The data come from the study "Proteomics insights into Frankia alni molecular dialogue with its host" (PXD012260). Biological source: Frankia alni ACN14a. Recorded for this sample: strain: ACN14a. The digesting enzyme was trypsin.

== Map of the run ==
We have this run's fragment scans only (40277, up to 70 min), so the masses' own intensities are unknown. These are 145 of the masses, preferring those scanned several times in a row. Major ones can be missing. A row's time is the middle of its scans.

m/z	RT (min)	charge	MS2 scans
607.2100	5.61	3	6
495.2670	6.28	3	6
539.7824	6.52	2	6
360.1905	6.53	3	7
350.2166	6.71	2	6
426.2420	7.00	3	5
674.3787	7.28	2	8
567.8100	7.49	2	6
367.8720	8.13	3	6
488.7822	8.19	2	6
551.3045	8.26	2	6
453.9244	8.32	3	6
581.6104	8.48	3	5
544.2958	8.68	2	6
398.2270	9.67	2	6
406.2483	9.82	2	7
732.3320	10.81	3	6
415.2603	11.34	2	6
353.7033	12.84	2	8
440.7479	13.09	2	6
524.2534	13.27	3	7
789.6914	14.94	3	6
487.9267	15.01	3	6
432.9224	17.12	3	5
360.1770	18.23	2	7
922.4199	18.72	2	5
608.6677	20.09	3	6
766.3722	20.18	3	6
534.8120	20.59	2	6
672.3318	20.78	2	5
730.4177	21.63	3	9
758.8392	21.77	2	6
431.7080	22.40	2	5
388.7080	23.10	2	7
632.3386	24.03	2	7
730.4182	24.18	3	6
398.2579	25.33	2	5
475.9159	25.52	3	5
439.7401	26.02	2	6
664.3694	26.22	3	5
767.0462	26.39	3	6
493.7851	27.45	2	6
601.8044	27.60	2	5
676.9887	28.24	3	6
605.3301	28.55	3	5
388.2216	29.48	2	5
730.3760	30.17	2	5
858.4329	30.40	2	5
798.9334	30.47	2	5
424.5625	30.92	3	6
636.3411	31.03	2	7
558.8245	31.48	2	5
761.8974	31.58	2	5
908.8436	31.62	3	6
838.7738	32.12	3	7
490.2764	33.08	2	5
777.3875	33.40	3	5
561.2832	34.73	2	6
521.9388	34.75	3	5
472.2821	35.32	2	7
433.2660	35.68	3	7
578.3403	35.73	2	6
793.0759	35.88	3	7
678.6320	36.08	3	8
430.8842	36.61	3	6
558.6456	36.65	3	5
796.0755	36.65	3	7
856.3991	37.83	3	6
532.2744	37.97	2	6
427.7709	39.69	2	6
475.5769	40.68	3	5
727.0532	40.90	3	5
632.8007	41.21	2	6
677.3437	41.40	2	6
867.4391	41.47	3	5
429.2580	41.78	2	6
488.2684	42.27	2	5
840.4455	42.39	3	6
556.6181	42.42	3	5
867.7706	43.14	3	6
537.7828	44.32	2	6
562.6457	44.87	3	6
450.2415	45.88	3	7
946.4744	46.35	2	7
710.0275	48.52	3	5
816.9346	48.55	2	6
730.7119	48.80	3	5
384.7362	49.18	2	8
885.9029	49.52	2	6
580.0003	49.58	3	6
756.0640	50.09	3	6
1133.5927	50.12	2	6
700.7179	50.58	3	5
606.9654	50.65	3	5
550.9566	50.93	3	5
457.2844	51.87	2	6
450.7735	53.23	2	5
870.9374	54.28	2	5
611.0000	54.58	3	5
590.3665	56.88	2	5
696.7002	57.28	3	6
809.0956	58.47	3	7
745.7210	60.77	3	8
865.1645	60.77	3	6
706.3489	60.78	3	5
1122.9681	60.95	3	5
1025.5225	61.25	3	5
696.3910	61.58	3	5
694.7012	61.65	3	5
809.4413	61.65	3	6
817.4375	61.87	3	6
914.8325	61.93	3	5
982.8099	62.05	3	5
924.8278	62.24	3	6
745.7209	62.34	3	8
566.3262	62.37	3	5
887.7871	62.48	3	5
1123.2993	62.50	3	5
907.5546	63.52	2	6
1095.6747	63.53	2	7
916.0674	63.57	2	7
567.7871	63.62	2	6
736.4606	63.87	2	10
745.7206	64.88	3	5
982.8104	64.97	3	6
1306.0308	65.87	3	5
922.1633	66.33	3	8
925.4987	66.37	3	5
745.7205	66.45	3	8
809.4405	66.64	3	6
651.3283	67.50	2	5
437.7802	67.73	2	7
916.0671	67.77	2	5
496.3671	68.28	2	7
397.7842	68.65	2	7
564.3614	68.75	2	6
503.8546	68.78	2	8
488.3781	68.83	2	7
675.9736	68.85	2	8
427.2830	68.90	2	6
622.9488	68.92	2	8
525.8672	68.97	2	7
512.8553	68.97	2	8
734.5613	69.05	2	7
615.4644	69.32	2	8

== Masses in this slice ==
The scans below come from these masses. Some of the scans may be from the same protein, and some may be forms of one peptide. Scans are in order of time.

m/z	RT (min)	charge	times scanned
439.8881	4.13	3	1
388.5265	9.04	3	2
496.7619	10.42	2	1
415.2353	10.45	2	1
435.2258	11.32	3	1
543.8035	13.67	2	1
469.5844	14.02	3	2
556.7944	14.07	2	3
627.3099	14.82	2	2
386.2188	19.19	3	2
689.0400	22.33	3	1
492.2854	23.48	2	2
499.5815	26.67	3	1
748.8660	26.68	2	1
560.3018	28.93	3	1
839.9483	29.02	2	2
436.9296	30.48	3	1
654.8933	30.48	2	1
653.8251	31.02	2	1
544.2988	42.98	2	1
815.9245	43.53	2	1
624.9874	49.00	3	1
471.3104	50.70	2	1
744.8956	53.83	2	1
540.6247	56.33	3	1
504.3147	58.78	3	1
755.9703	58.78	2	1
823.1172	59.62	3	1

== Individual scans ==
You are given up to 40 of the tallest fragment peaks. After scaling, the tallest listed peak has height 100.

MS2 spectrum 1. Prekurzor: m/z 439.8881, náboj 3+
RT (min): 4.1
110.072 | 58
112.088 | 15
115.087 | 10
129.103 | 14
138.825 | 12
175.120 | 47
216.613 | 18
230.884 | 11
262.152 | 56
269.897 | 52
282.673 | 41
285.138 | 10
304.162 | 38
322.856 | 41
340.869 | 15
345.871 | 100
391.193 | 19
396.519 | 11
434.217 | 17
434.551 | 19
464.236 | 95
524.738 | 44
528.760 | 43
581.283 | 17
Possible identities:
* LREAGREDESR [80%]
Protein: Regulatory protein (AfsR-like protein) (FRAAL2534, Q0RMR6), if the peptide is right
Peak assignments: y1 = 175.12 | y2 = 262.15 | y3 = 391.19 | y9²⁺ = 524.74 | b8²⁺ = 464.24 | b9²⁺ = 528.76 | p-NH3³⁺ = 434.22 | immonium R-NH3 = 112.09 | p-NH3³⁺ M+1 = 434.55

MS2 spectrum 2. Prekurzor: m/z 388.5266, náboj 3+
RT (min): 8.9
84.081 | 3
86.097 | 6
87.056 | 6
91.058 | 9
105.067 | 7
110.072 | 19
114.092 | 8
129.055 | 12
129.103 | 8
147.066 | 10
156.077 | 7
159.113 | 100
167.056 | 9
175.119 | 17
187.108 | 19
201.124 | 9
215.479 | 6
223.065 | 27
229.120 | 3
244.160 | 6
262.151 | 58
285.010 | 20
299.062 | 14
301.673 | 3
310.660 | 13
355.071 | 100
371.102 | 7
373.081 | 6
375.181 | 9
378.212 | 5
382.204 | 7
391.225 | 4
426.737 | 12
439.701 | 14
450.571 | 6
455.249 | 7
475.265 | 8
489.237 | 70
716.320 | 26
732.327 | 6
Possible identities:
* SVVEESRDSR [99%]
Protein: ATPase (FRAAL2341, Q0RN99)
Peak assignments: y1 = 175.12 | y2 = 262.15 | y5²⁺ = 310.66 | y6²⁺ = 375.18 | y7²⁺ = 439.70 | y8²⁺ = 489.24 | b2 = 187.11 | y6-NH3 = 732.33 | a2 = 159.11 | internal VE-CO = 201.12 | internal VE = 229.12

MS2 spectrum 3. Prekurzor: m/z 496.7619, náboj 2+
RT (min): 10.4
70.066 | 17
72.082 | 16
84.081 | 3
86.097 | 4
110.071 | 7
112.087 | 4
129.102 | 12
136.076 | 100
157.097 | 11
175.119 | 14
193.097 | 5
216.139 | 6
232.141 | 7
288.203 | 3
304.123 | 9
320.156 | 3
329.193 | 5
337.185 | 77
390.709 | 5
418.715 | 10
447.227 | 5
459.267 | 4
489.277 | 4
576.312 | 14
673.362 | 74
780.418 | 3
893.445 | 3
Possible identities:
* VGYPSKEGR [99%]
Protein: AAA+ ATPase domain-containing protein (FRAAL5675, Q0RE07)
Peak assignments: y1 = 175.12 | y2 = 232.14 | y4 = 489.28 | y5 = 576.31 | y6 = 673.36 | y6²⁺ = 337.19 | y7²⁺ = 418.72 | y8 = 893.45 | y8²⁺ = 447.23 | b2 = 157.10 | b3 = 320.16 | a2 = 129.10 | immonium P = 70.07 | immonium V = 72.08 | immonium K-NH3 = 84.08 | immonium R-NH3 = 112.09 | immonium Y = 136.08

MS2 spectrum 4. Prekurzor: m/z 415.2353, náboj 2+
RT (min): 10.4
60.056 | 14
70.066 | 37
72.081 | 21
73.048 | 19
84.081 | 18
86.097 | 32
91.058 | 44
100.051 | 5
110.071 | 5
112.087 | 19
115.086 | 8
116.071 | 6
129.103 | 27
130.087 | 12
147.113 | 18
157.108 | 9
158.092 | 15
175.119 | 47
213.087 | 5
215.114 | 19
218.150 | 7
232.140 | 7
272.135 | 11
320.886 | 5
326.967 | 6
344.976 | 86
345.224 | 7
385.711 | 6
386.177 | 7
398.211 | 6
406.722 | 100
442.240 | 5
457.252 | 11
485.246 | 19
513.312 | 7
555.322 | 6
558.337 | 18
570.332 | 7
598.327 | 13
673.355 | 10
Possible identities:
* RDNVIGR [99%]
Protein: ATPase (FRAAL2341, Q0RN99)
Peak assignments: y1 = 175.12 | y2 = 232.14 | y3 = 345.22 | y5 = 558.34 | y6 = 673.36 | b2 = 272.14 | b3 = 386.18 | b4 = 485.25 | b5 = 598.33 | y1-H2O = 157.11 | y1-NH3 = 158.09 | y2-NH3 = 215.11 | a4 = 457.25 | a5 = 570.33 | p-NH3²⁺ = 406.72 | immonium V = 72.08 | immonium L/I = 86.10 | immonium R-NH3 = 112.09

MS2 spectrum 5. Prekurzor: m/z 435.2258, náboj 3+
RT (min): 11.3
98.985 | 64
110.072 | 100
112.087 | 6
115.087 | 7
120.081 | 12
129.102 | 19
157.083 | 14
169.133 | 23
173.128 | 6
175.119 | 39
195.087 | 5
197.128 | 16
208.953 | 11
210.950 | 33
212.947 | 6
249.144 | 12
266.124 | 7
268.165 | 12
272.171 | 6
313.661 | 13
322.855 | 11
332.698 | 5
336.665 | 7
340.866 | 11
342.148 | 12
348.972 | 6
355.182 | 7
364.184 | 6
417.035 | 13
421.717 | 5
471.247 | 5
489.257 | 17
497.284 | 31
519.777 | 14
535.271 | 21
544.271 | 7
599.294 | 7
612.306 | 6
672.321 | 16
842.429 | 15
Possible identities:
* AGHPVAVHC[Carbamidomethyl]VTR [99%]
Protein: Amidohydrolase 3 domain-containing protein (FRAAL3790, Q0RJ79)
Peak assignments: y1 = 175.12 | y4 = 535.27 | y5 = 672.32 | y5²⁺ = 336.67 | y7 = 842.43 | y7²⁺ = 421.72 | y8²⁺ = 471.25 | y9²⁺ = 519.78 | b3 = 266.12 | internal PVA = 268.17 | immonium H = 110.07 | immonium R-NH3 = 112.09

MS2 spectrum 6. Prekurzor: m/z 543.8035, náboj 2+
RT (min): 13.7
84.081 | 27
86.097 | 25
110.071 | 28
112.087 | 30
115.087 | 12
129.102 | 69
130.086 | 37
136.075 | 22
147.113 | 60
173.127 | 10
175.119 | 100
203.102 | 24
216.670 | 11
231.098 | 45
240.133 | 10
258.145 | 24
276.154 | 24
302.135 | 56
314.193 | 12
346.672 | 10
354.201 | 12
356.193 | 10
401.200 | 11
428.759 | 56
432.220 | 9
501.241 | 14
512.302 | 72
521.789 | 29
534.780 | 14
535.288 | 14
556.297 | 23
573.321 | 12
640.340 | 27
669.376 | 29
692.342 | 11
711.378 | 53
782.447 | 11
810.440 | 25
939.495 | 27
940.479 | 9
Possible identities:
* TEAVLGANRR [99%]
Protein: AAA+ ATPase domain-containing protein (FRAAL5675, Q0RE07)
Peak assignments: y1 = 175.12 | y5 = 573.32 | y8²⁺ = 428.76 | b2 = 231.10 | b3 = 302.14 | b4 = 401.20 | y2-NH3 = 314.19 | y5-NH3 = 556.30 | y6-NH3 = 669.38 | a2 = 203.10 | p-NH3²⁺ = 535.29 | internal LGAN = 356.19 | immonium L/I = 86.10 | immonium R-NH3 = 112.09

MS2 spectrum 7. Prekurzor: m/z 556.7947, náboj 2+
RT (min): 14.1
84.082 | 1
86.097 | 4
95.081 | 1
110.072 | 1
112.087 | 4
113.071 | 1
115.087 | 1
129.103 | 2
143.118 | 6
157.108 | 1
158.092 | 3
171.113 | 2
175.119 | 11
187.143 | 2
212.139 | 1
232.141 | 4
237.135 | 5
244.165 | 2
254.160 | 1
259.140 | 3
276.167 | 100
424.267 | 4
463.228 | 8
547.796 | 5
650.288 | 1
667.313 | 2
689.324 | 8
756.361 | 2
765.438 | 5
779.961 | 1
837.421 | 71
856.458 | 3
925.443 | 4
Possible identities:
* GLPRPSGGDTR [90%]
Protein: ATPase (FRAAL2341, Q0RN99)
Peak assignments: y1 = 175.12 | y2 = 276.17 | y7 = 689.32 | b2 = 171.11 | b4 = 424.27 | b9 = 837.42 | y1-H2O = 157.11 | y1-NH3 = 158.09 | y2-NH3 = 259.14 | y9-NH3 = 925.44 | y9-NH3²⁺ = 463.23 | a2 = 143.12 | internal PR = 254.16 | immonium L/I = 86.10 | immonium R-NH3 = 112.09

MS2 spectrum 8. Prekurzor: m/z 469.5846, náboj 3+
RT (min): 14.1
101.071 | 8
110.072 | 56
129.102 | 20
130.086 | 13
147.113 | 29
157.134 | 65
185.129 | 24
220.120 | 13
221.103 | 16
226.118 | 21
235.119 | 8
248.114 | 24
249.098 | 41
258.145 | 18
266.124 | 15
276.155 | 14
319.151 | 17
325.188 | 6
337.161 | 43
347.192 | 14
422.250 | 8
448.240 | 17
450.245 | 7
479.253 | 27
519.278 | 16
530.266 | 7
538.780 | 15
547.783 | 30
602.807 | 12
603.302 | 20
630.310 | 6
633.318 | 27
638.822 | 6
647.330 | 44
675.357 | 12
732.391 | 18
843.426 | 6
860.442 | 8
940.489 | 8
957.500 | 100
Possible identities:
* LAQHPQVNATAEK [99%]
Protein: Uncharacterized protein (FRAAL0364, Q0RTQ8)
Peak assignments: y1 = 147.11 | y2 = 276.16 | y3 = 347.19 | y4 = 448.24 | y5 = 519.28 | y6 = 633.32 | y7 = 732.39 | y8 = 860.44 | y9 = 957.50 | y9²⁺ = 479.25 | y10²⁺ = 547.78 | y12²⁺ = 647.33 | b2 = 185.13 | b4 = 450.25 | b6 = 675.36 | y1-H2O = 129.10 | y1-NH3 = 130.09 | y2-H2O = 258.15 | y8-NH3 = 843.43 | y10-H2O²⁺ = 538.78 | y11-H2O²⁺ = 602.81 | y11-NH3²⁺ = 603.30 | y12-NH3²⁺ = 638.82 | a2 = 157.13 | a4 = 422.25 | internal PQ = 226.12 | internal HP = 235.12 | internal QH = 266.12 | internal PQV = 325.19 | internal AQH = 337.16 | immonium Q = 101.07 | immonium H = 110.07

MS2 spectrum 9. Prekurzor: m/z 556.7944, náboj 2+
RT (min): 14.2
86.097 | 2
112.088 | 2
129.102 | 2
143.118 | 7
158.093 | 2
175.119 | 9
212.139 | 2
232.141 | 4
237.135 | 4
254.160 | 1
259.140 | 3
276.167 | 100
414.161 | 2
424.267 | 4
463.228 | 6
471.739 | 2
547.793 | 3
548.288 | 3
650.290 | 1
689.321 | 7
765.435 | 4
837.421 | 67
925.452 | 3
Same precursor as scan 7 and at about the same time. Recurring here: that scan's b4, b9, y1, y2 and y7.
Possible identities:
* GLPRPSGGDTR [90%]
Protein: ATPase (FRAAL2341, Q0RN99)
Peak assignments: y1 = 175.12 | y2 = 276.17 | y7 = 689.32 | y9²⁺ = 471.74 | b4 = 424.27 | b9 = 837.42 | y1-NH3 = 158.09 | y2-NH3 = 259.14 | y9-NH3 = 925.45 | y9-NH3²⁺ = 463.23 | a2 = 143.12 | p-H2O²⁺ = 547.79 | internal PR = 254.16 | internal PSGGD = 414.16 | immonium L/I = 86.10 | immonium R-NH3 = 112.09

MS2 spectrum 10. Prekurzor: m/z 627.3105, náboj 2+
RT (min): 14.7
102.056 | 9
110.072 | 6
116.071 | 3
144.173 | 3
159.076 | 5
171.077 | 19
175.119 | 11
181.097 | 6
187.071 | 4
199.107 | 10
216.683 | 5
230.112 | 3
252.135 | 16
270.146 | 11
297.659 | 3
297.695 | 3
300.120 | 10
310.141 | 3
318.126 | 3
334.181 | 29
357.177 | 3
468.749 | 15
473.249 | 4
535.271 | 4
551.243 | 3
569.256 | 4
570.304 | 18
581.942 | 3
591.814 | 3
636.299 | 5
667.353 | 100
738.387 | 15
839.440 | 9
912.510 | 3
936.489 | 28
Possible identities: unidentified

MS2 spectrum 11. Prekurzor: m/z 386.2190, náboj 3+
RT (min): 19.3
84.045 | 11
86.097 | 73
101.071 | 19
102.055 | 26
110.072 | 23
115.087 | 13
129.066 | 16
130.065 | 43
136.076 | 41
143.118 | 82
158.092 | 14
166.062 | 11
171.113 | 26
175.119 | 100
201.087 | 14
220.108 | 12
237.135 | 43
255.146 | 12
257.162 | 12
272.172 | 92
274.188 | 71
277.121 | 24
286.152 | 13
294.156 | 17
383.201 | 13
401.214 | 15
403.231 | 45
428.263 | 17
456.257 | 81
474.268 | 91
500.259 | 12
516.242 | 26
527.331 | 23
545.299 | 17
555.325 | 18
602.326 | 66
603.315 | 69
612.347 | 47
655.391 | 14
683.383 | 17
Possible identities:
* ERVAVGAAEVR [99%]
Protein: Uncharacterized protein (FRAAL0364, Q0RTQ8)
Peak assignments: y1 = 175.12 | y2 = 274.19 | y3 = 403.23 | y4 = 474.27 | y5 = 545.30 | y6 = 602.33 | b2 = 286.15 | b4 = 456.26 | b5 = 555.33 | b6 = 612.35 | b7 = 683.38 | y1-NH3 = 158.09 | y2-NH3 = 257.16 | a1 = 102.06 | a4 = 428.26 | a5 = 527.33 | a7 = 655.39 | internal GA-CO = 101.07 | internal GA = 129.07 | internal VA-CO = 143.12 | internal VA = 171.11 | internal AE = 201.09 | immonium E-H2O = 84.05

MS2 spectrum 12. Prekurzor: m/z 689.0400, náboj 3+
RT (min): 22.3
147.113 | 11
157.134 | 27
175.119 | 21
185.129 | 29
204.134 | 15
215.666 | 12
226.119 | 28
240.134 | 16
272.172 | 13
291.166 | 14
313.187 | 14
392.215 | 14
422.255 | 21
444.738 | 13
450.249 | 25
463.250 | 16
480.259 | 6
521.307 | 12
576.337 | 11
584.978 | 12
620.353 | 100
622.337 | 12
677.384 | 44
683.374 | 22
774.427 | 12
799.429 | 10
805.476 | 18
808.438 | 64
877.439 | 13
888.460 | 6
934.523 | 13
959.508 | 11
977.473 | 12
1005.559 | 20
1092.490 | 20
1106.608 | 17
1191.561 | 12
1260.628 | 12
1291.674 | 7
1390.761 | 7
Against scan 8, the neutral mass is about 658.37 Da heavier. Recurring here: that scan's b2, b4 and y1. Shifted by that mass: scan 8's y2 to 934.52 (y9 here), y3 to 1005.56 (y10 here), y4 to 1106.61 (y11 here), y6 to 1291.67 (y13 here), y7 to 1390.76 (y14 here).
Possible identities:
* LAQHPQVNATAEKTLATSGK [99%]
Protein: Uncharacterized protein (FRAAL0364, Q0RTQ8)
Peak assignments: y1 = 147.11 | y2 = 204.13 | y3 = 291.17 | y4 = 392.22 | y5 = 463.25 | y6 = 576.34 | y7 = 677.38 | y8 = 805.48 | y9 = 934.52 | y10 = 1005.56 | y11 = 1106.61 | y13 = 1291.67 | y14 = 1390.76 | y16²⁺ = 808.44 | y17³⁺ = 584.98 | b2 = 185.13 | b3 = 313.19 | b4 = 450.25 | b7 = 774.43 | b8 = 888.46 | b8²⁺ = 444.74 | b9 = 959.51 | b9²⁺ = 480.26 | b12 = 1260.63 | y16-H2O²⁺ = 799.43 | a2 = 157.13 | a4 = 422.26 | internal PQ = 226.12

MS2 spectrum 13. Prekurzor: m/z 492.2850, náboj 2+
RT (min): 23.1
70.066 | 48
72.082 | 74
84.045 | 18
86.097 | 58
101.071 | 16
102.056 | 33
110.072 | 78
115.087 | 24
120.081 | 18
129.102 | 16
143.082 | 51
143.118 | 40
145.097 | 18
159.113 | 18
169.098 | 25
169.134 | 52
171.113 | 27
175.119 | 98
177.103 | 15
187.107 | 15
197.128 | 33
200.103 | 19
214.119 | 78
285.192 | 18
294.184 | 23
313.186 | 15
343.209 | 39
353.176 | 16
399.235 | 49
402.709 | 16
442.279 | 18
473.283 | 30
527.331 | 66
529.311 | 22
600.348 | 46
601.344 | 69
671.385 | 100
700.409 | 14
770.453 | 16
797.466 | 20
Possible identities:
* AAAVAASPGLR [99%]
Protein: DNA polymerase III delta' subunit (holB, Q0RBI2)
Peak assignments: y1 = 175.12 | y4 = 442.28 | y5 = 529.31 | y6 = 600.35 | y7 = 671.39 | y8 = 770.45 | b2 = 143.08 | b3 = 214.12 | b4 = 313.19 | a2 = 115.09 | a4 = 285.19 | internal AV-CO = 143.12 | internal AV = 171.11 | immonium P = 70.07 | immonium V = 72.08 | immonium L/I = 86.10

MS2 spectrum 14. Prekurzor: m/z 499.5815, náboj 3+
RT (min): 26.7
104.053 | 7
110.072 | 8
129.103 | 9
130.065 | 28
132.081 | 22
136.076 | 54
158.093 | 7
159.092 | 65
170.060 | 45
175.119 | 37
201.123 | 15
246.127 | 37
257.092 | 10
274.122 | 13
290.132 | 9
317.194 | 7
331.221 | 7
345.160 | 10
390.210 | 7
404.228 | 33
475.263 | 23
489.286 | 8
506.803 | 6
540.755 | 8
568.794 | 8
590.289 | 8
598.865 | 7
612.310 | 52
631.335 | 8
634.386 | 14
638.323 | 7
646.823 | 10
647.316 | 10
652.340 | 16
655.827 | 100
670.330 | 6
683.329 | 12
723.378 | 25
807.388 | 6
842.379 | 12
Possible identities:
* WSSIRDNYASAAR [99%]
Protein: ATPase (FRAAL2341, Q0RN99)
Peak assignments: y1 = 175.12 | y3 = 317.19 | y4 = 404.23 | y5 = 475.26 | y6 = 638.32 | y10²⁺ = 568.79 | y11²⁺ = 612.31 | y12²⁺ = 655.83 | b2 = 274.12 | y1-NH3 = 158.09 | y12-H2O²⁺ = 646.82 | y12-NH3²⁺ = 647.32 | b7-NH3 = 842.38 | internal SI = 201.12 | immonium Y = 136.08 | immonium W = 159.09

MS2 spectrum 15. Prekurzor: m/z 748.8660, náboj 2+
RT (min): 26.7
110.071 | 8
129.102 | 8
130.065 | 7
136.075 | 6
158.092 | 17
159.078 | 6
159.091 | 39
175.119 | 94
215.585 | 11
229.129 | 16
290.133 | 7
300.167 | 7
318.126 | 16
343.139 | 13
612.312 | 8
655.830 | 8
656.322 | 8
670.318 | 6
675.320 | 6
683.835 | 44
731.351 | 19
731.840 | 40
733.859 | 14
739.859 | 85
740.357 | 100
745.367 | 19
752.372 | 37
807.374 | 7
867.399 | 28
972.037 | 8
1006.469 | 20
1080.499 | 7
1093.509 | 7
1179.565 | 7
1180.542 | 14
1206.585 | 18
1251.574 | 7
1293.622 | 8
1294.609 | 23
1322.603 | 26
The same neutral mass as scan 14, at another charge and at about the same time. Shared peaks include that scan's y1, y11²⁺ and y12²⁺.
Possible identities:
* WSSIRDNYASAAR [99%]
Protein: ATPase (FRAAL2341, Q0RN99)
Peak assignments: y1 = 175.12 | y7 = 752.37 | y8 = 867.40 | y11²⁺ = 612.31 | y12²⁺ = 655.83 | b6 = 745.37 | b9 = 1093.51 | b10 = 1180.54 | b11 = 1251.57 | b12 = 1322.60 | y1-NH3 = 158.09 | y2-NH3 = 229.13 | y3-NH3 = 300.17 | y9-NH3 = 1006.47 | y11-NH3 = 1206.59 | y12-NH3 = 1293.62 | b3-H2O = 343.14 | p-H2O²⁺ = 739.86 | p-NH3²⁺ = 740.36 | internal AS = 159.08 | immonium Y = 136.08 | immonium W = 159.09

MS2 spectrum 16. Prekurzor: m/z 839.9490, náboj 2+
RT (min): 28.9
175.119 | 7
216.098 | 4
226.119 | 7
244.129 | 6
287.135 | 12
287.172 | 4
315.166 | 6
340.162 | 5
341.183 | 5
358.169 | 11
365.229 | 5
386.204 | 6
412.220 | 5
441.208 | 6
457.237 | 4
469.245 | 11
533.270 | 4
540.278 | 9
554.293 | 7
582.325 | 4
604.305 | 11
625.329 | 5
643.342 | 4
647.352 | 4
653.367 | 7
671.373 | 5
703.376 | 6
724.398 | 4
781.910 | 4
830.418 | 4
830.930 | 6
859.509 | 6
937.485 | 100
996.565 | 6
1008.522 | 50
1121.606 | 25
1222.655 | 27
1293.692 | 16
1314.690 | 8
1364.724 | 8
Possible identities:
* VSGAAATLAPHVAAASER [99%]
Protein: Uncharacterized protein (FRAAL0364, Q0RTQ8)
Peak assignments: y1 = 175.12 | y5 = 533.27 | y6 = 604.31 | y7 = 703.38 | y9 = 937.49 | y9²⁺ = 469.25 | y10 = 1008.52 | y11 = 1121.61 | y12 = 1222.66 | y13 = 1293.69 | y13²⁺ = 647.35 | y14 = 1364.72 | b3 = 244.13 | b4 = 315.17 | b5 = 386.20 | b6 = 457.24 | b8 = 671.37 | y2-NH3 = 287.14 | b3-H2O = 226.12 | b7-H2O = 540.28 | b8-H2O = 653.37 | b9-H2O = 724.40 | a4 = 287.17 | internal SGA = 216.10

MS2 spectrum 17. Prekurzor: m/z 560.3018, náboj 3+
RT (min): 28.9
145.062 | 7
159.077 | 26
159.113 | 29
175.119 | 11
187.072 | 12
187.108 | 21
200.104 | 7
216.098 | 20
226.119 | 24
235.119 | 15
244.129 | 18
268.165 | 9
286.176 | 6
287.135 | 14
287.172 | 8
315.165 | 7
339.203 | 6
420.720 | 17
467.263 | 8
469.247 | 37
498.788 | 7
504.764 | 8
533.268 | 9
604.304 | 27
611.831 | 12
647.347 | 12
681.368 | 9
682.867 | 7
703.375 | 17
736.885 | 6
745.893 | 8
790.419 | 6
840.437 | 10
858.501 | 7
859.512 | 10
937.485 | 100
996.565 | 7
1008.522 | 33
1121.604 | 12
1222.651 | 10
The same neutral mass as scan 16, at another charge and at about the same time. Recurring here: that scan's y6, y7, y9, y9²⁺, y10, y11, y12 and y13²⁺.
Possible identities:
* VSGAAATLAPHVAAASER [99%]
Protein: Uncharacterized protein (FRAAL0364, Q0RTQ8)
Peak assignments: y1 = 175.12 | y5 = 533.27 | y6 = 604.30 | y7 = 703.38 | y8 = 840.44 | y8²⁺ = 420.72 | y9 = 937.49 | y9²⁺ = 469.25 | y10 = 1008.52 | y10²⁺ = 504.76 | y11 = 1121.60 | y12 = 1222.65 | y12²⁺ = 611.83 | y13²⁺ = 647.35 | y14²⁺ = 682.87 | y17²⁺ = 790.42 | b2 = 187.11 | b3 = 244.13 | b4 = 315.17 | y2-NH3 = 287.14 | b3-H2O = 226.12 | a2 = 159.11 | a4 = 287.17 | internal SG = 145.06 | internal AS = 159.08 | internal GAA = 200.10 | internal SGA = 216.10 | internal PH = 235.12 | internal ATL-H2O = 268.17 | internal ATL = 286.18

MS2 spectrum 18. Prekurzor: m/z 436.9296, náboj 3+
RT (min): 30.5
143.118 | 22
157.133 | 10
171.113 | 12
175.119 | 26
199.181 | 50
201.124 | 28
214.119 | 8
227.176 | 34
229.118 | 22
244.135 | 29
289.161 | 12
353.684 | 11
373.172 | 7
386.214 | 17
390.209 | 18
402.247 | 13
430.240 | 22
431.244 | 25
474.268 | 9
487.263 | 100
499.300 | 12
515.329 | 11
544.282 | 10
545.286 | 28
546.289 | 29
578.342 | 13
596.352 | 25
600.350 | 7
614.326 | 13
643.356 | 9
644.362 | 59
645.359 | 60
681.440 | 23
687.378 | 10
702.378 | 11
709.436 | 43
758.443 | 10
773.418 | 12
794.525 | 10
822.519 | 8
Possible identities:
* LRPGATLLPSGAR [90%]
Protein: ATPase (FRAAL2341, Q0RN99)
Peak assignments: y1 = 175.12 | y4 = 390.21 | y5 = 487.26 | y5²⁺ = 244.14 | y6 = 600.35 | b6 = 596.35 | b7 = 709.44 | b8 = 822.52 | b6-H2O = 578.34 | a7 = 681.44 | a8 = 794.53

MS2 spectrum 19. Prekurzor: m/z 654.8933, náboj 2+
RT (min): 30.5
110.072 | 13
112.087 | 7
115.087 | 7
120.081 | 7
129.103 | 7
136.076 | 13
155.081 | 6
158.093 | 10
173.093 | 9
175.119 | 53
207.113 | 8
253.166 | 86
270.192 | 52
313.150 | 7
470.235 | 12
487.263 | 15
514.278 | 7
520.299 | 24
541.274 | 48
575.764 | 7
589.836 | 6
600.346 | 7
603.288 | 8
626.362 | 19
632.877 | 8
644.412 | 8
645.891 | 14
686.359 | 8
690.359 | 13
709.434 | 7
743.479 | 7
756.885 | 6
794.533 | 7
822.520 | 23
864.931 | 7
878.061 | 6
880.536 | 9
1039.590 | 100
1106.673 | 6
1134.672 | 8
The same neutral mass as scan 18, in a different charge state and at about the same time. Recurring here: scan 18's b7, b8, y1, y5 and y6.
Possible identities:
* LRPGATLLPSGAR [90%]
Protein: ATPase (FRAAL2341, Q0RN99)
Peak assignments: y1 = 175.12 | y5 = 487.26 | y6 = 600.35 | y11 = 1039.59 | y11²⁺ = 520.30 | b2 = 270.19 | b7 = 709.43 | b8 = 822.52 | b12 = 1134.67 | y1-NH3 = 158.09 | y5-NH3 = 470.24 | y12-NH3²⁺ = 589.84 | b2-NH3 = 253.17 | a12 = 1106.67 | p-H2O²⁺ = 645.89 | internal PG = 155.08 | internal AT = 173.09 | internal PSGA = 313.15 | immonium R-NH3 = 112.09

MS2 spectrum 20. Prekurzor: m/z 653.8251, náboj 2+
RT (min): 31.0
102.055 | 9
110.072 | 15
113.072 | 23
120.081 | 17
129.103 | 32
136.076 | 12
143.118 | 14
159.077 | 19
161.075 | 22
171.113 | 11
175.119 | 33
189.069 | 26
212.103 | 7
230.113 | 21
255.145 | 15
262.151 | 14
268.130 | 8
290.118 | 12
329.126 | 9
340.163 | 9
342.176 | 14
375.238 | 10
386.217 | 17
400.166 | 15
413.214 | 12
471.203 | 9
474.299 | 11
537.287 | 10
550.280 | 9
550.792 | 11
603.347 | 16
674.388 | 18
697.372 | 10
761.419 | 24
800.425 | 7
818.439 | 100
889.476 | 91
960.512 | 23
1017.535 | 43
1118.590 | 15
Possible identities:
* GMTGAAGSAEVLSR [99%]
Protein: Regulatory protein (AfsR-like protein) (FRAAL2534, Q0RMR6)
Peak assignments: y1 = 175.12 | y2 = 262.15 | y3 = 375.24 | y5 = 603.35 | y6 = 674.39 | y7 = 761.42 | y8 = 818.44 | y9 = 889.48 | y10 = 960.51 | y11 = 1017.54 | y12 = 1118.59 | b2 = 189.07 | b3 = 290.12 | y8-H2O = 800.43 | y12-H2O²⁺ = 550.79 | b4-H2O = 329.13 | b5-H2O = 400.17 | b6-H2O = 471.20 | a2 = 161.08 | internal TG = 159.08 | internal TGA-H2O = 212.10 | internal TGA = 230.11 | immonium E = 102.06

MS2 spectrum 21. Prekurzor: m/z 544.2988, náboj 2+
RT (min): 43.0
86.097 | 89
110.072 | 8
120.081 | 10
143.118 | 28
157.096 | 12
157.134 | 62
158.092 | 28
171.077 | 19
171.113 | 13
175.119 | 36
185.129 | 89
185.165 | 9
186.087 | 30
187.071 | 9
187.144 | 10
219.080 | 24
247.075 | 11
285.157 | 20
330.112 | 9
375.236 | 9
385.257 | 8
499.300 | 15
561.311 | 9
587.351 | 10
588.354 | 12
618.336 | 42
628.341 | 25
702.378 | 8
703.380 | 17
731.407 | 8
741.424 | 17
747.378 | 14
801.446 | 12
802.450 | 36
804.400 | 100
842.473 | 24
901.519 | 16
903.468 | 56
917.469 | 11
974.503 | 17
Possible identities:
* LAVGEGWTVR [99%]
Protein: ATPase (FRAAL2341, Q0RN99)
Peak assignments: y1 = 175.12 | y3 = 375.24 | y4 = 561.31 | y5 = 618.34 | y6 = 747.38 | y7 = 804.40 | y8 = 903.47 | y9 = 974.50 | b2 = 185.13 | y1-NH3 = 158.09 | a2 = 157.13 | internal AV-CO = 143.12 | internal VG = 157.10 | internal AV = 171.11 | internal GE = 187.07 | immonium L/I = 86.10
Probable second peptide in the scan: DMTLENPIR [z=2] - b2 = 247.08 | y3 = 385.26 | y4 = 499.30 | y5 = 628.34 | y6 = 741.42 | y7 = 842.47

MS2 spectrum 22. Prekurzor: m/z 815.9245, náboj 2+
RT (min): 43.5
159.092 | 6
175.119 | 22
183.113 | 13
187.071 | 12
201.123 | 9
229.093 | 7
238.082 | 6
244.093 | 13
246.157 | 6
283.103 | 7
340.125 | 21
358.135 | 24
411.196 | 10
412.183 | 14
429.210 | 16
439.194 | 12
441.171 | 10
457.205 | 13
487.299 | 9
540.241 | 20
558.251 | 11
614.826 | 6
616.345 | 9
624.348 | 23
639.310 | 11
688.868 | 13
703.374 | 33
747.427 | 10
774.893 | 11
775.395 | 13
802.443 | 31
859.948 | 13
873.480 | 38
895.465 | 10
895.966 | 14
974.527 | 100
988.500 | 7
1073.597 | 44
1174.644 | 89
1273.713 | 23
Possible identities:
* GGGGEVTVTAVSEQLAR [99%]
Protein: ATPase (FRAAL2341, Q0RN99)
Peak assignments: y1 = 175.12 | y2 = 246.16 | y4 = 487.30 | y5 = 616.35 | y6 = 703.37 | y7 = 802.44 | y8 = 873.48 | y9 = 974.53 | y10 = 1073.60 | y11 = 1174.64 | y12 = 1273.71 | b4 = 229.09 | b5 = 358.14 | b6 = 457.21 | b7 = 558.25 | b5-H2O = 340.13 | b6-H2O = 439.19 | b7-H2O = 540.24 | b8-H2O = 639.31 | a6 = 429.21 | internal VT-H2O = 183.11 | internal GE = 187.07 | internal VT = 201.12 | internal GGE = 244.09

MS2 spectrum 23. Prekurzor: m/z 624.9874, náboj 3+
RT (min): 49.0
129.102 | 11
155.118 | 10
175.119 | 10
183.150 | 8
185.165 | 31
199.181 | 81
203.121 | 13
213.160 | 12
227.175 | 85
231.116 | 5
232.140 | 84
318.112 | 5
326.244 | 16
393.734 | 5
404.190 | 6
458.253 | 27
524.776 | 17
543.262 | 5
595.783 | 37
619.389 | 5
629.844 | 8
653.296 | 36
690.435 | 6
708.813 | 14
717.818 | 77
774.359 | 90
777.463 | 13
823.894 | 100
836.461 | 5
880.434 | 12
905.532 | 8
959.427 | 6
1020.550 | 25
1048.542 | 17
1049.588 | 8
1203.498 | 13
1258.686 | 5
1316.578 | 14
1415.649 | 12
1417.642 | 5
Possible identities:
* LLVIEDC[Carbamidomethyl]DELIRGDGR [99%]
Protein: ATPase (FRAAL2341, Q0RN99)
Peak assignments: y1 = 175.12 | y2 = 232.14 | y4 = 404.19 | y7²⁺ = 393.73 | y8²⁺ = 458.25 | y10²⁺ = 595.78 | y11²⁺ = 653.30 | y12²⁺ = 717.82 | y13²⁺ = 774.36 | y14²⁺ = 823.89 | y15²⁺ = 880.43 | b2 = 227.18 | b3 = 326.24 | y5-NH3 = 543.26 | y12-H2O²⁺ = 708.81 | a2 = 199.18 | internal LV-CO = 185.17 | internal LV = 213.16

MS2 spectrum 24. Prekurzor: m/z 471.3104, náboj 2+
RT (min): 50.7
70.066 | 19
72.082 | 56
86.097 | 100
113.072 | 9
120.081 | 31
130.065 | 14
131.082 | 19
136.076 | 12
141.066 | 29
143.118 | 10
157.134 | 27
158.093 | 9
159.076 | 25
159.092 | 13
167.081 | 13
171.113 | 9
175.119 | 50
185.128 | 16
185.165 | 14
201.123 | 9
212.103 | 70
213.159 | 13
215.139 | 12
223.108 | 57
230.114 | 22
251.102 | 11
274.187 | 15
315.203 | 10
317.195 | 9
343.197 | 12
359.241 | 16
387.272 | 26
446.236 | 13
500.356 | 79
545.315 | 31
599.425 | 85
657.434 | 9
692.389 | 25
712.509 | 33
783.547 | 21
Possible identities:
* GTALVLLVR [99%]
Protein: Uncharacterized protein (FRAAL0364, Q0RTQ8)
Peak assignments: y1 = 175.12 | y2 = 274.19 | y3 = 387.27 | y4 = 500.36 | y5 = 599.43 | y6 = 712.51 | y7 = 783.55 | b2 = 159.08 | b3 = 230.11 | b4 = 343.20 | y1-NH3 = 158.09 | b2-H2O = 141.07 | b3-H2O = 212.10 | a2 = 131.08 | a4 = 315.20 | internal AL-CO = 157.13 | internal AL = 185.13 | internal LV-CO = 185.17 | internal LV = 213.16 | immonium V = 72.08 | immonium L/I = 86.10

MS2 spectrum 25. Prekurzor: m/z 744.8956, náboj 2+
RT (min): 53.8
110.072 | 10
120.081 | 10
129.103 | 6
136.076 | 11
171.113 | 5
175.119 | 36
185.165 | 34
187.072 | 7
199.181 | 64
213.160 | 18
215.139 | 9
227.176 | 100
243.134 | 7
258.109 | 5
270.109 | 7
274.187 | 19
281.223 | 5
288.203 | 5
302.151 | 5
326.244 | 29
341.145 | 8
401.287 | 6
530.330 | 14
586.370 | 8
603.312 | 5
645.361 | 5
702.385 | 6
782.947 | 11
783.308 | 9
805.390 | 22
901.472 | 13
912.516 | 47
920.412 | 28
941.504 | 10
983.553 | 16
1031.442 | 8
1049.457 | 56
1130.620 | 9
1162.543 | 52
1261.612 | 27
Possible identities:
* LLVIEDC[Carbamidomethyl]DELIR isolated at M+1 [99%]
Protein: ATPase (FRAAL2341, Q0RN99)
Peak assignments: y1 = 175.12 | y2 = 288.20 | y3 = 401.29 | y4 = 530.33 | y5 = 645.36 | y6 = 805.39 | y7 = 920.41 | y8 = 1049.46 | y9 = 1162.54 | y10 = 1261.61 | b2 = 227.18 | b3 = 326.24 | y8-H2O = 1031.44 | a2 = 199.18 | internal LV-CO = 185.17 | internal LV = 213.16 | internal IE-CO = 215.14 | internal IE = 243.13

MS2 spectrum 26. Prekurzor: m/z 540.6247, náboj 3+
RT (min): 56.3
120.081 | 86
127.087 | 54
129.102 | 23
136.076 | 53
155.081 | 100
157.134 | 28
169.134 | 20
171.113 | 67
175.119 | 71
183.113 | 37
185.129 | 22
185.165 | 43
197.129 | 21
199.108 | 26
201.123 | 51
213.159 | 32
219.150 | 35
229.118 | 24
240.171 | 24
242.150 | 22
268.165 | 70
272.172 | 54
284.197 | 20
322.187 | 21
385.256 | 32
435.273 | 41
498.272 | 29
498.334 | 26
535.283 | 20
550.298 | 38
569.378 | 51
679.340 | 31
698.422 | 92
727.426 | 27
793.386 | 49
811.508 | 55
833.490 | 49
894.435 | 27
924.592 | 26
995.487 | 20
Possible identities:
* EVLVALTTNEDLFR [99%]
Protein: ATPase (FRAAL2341, Q0RN99)
Peak assignments: y1 = 175.12 | y2 = 322.19 | y3 = 435.27 | y4 = 550.30 | y5 = 679.34 | y6 = 793.39 | y7 = 894.44 | y8 = 995.49 | b2 = 229.12 | a2 = 201.12 | internal LVA = 284.20 | immonium F = 120.08

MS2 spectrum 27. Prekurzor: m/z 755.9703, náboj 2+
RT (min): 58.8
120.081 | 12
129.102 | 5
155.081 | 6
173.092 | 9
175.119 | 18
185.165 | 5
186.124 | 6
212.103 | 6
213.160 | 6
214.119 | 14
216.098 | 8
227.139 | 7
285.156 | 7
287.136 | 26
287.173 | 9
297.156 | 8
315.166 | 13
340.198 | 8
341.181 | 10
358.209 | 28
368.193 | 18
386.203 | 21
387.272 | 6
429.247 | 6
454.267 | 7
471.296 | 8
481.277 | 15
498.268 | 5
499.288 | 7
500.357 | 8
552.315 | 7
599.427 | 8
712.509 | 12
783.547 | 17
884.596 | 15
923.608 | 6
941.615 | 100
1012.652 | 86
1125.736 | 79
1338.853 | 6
Against scan 24, the neutral mass is about 569.32 Da heavier. Recurring here: scan 24's y1, y3, y4, y5, y6 and y7.
Possible identities:
* ATGGVLAGTALVLLVR [99%]
Protein: Uncharacterized protein (FRAAL0364, Q0RTQ8)
Peak assignments: y1 = 175.12 | y3 = 387.27 | y4 = 500.36 | y5 = 599.43 | y6 = 712.51 | y7 = 783.55 | y8 = 884.60 | y9 = 941.62 | y10 = 1012.65 | y11 = 1125.74 | y14 = 1338.85 | b2 = 173.09 | b4 = 287.14 | b5 = 386.20 | b6 = 499.29 | y9-H2O = 923.61 | b2-H2O = 155.08 | b3-H2O = 212.10 | b5-H2O = 368.19 | b6-H2O = 481.28 | b7-H2O = 552.32 | a5 = 358.21 | a6 = 471.30 | internal VL-CO = 185.17 | internal VL = 213.16 | internal GGV = 214.12 | internal TGG = 216.10 | internal TGGV = 315.17

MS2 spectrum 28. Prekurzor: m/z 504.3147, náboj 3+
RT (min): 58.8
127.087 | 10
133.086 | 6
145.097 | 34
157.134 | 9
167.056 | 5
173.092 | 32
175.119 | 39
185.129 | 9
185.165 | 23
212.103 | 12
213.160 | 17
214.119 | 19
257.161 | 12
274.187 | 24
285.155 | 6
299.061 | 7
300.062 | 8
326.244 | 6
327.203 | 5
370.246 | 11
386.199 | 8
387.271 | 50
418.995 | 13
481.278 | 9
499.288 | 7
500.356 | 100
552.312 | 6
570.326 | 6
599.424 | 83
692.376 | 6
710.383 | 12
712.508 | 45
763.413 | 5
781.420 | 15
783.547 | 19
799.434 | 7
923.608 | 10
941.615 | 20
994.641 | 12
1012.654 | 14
The same neutral mass as scan 27, at another charge and at about the same time. Shared peaks include that scan's y1, y3, y4, y5, y6, y7, y9 and y10.
Possible identities:
* ATGGVLAGTALVLLVR [99%]
Protein: Uncharacterized protein (FRAAL0364, Q0RTQ8)
Peak assignments: y1 = 175.12 | y2 = 274.19 | y3 = 387.27 | y4 = 500.36 | y5 = 599.42 | y6 = 712.51 | y7 = 783.55 | y9 = 941.62 | y10 = 1012.65 | b2 = 173.09 | b5 = 386.20 | b6 = 499.29 | b7 = 570.33 | b10 = 799.43 | y2-NH3 = 257.16 | y3-NH3 = 370.25 | y9-H2O = 923.61 | y10-H2O = 994.64 | b3-H2O = 212.10 | b6-H2O = 481.28 | b7-H2O = 552.31 | b9-H2O = 710.38 | b10-H2O = 781.42 | a2 = 145.10 | internal LA-CO = 157.13 | internal LA = 185.13 | internal VL-CO = 185.17 | internal VL = 213.16 | internal GGV = 214.12 | internal LVL = 326.24 | internal GGVL = 327.20

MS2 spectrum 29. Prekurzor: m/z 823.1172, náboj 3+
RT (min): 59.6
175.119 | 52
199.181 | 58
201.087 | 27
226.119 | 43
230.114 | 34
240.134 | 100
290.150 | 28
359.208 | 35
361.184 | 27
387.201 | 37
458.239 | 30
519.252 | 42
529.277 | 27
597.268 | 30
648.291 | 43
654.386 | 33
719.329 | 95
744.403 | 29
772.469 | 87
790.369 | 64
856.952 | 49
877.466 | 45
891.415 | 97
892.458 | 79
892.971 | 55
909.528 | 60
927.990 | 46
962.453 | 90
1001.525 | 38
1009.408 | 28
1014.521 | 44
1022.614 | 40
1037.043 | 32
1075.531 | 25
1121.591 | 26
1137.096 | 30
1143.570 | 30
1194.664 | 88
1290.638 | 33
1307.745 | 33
Possible identities:
* LLPAAFAAFEEIGDLHGQSLVLR [99%]
Protein: Regulatory protein (AfsR-like protein) (FRAAL2534, Q0RMR6)
Peak assignments: y1 = 175.12 | y7 = 772.47 | y8 = 909.53 | y9 = 1022.61 | y11 = 1194.66 | y12 = 1307.75 | y15²⁺ = 856.95 | y17²⁺ = 927.99 | y18²⁺ = 1001.53 | y19²⁺ = 1037.04 | a2 = 199.18 | internal PAA = 240.13 | internal AAF = 290.15 | internal PAAF = 387.20 | internal PAAFA = 458.24 | internal PAAFAA = 529.28
Probable second peptide in the scan: TAGLFSSDDDLAAELATAAESAGER [z=3] - b3 = 230.11 | y3 = 361.18 | y5 = 519.25 | y6 = 648.29 | y7 = 719.33 | y8 = 790.37 | y9 = 891.42 | y10 = 962.45 | b10 = 1009.41

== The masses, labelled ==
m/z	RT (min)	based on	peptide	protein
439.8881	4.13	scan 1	LREAGREDESR (uncertain)	Regulatory protein (AfsR-like protein) (Q0RMR6), if the peptide is right
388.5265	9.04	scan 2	SVVEESRDSR	ATPase (Q0RN99)
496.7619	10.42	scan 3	VGYPSKEGR	AAA+ ATPase domain-containing protein (Q0RE07)
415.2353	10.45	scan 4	RDNVIGR	ATPase (Q0RN99)
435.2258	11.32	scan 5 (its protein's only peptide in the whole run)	AGHPVAVHC[Carbamidomethyl]VTR	Amidohydrolase 3 domain-containing protein (Q0RJ79) (rests on one peptide)
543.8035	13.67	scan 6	TEAVLGANRR	AAA+ ATPase domain-containing protein (Q0RE07)
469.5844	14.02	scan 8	LAQHPQVNATAEK	Uncharacterized protein (Q0RTQ8)
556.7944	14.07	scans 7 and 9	GLPRPSGGDTR	ATPase (Q0RN99)
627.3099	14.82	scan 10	no label	-
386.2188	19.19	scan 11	ERVAVGAAEVR	Uncharacterized protein (Q0RTQ8)
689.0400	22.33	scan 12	LAQHPQVNATAEKTLATSGK	Uncharacterized protein (Q0RTQ8)
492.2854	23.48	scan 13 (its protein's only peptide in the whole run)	AAAVAASPGLR	holB (rests on one peptide)
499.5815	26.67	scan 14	WSSIRDNYASAAR	ATPase (Q0RN99)
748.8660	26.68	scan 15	WSSIRDNYASAAR	ATPase (Q0RN99)
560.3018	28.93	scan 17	VSGAAATLAPHVAAASER	Uncharacterized protein (Q0RTQ8)
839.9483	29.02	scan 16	VSGAAATLAPHVAAASER	Uncharacterized protein (Q0RTQ8)
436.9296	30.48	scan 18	LRPGATLLPSGAR	ATPase (Q0RN99)
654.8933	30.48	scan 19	LRPGATLLPSGAR	ATPase (Q0RN99)
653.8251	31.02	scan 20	GMTGAAGSAEVLSR	Regulatory protein (AfsR-like protein) (Q0RMR6)
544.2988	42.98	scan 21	LAVGEGWTVR	ATPase (Q0RN99)
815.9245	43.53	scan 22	GGGGEVTVTAVSEQLAR	ATPase (Q0RN99)
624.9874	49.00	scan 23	LLVIEDC[Carbamidomethyl]DELIRGDGR	ATPase (Q0RN99)
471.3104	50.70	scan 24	GTALVLLVR	Uncharacterized protein (Q0RTQ8)
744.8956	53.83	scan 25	LLVIEDC[Carbamidomethyl]DELIR isolated at M+1	ATPase (Q0RN99)
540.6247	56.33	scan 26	EVLVALTTNEDLFR	ATPase (Q0RN99)
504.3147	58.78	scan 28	ATGGVLAGTALVLLVR	Uncharacterized protein (Q0RTQ8)
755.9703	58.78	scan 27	ATGGVLAGTALVLLVR	Uncharacterized protein (Q0RTQ8)
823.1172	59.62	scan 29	LLPAAFAAFEEIGDLHGQSLVLR	Regulatory protein (AfsR-like protein) (Q0RMR6)

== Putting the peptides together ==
- Scans 2, 4, 7, 9, 14, 15, 18, 19, 21, 22, 23, 25 and 26: 10 peptides of ATPase (FRAAL2341, Q0RN99). These scans cover residues 66-78, 82-101, 107-123, 168-180, 191-197, 312-327, 350-363 and 415-425 of its 430 residues.
- Scans 3 and 6: 2 peptides of AAA+ ATPase domain-containing protein (FRAAL5675, Q0RE07). These scans cover residues 441-449 and 671-680 of its 793 residues.
- Scans 8, 11, 12, 16, 17, 24, 27 and 28: 6 peptides of Uncharacterized protein (FRAAL0364, Q0RTQ8). These scans cover residues 86-96, 99-116, 160-179 and 194-209 of its 220 residues.
- Scans 20 and 29: 2 peptides of Regulatory protein (AfsR-like protein) (FRAAL2534, Q0RMR6). These scans cover residues 349-362 and 754-776 of its 1031 residues. Scan 1 may belong here too.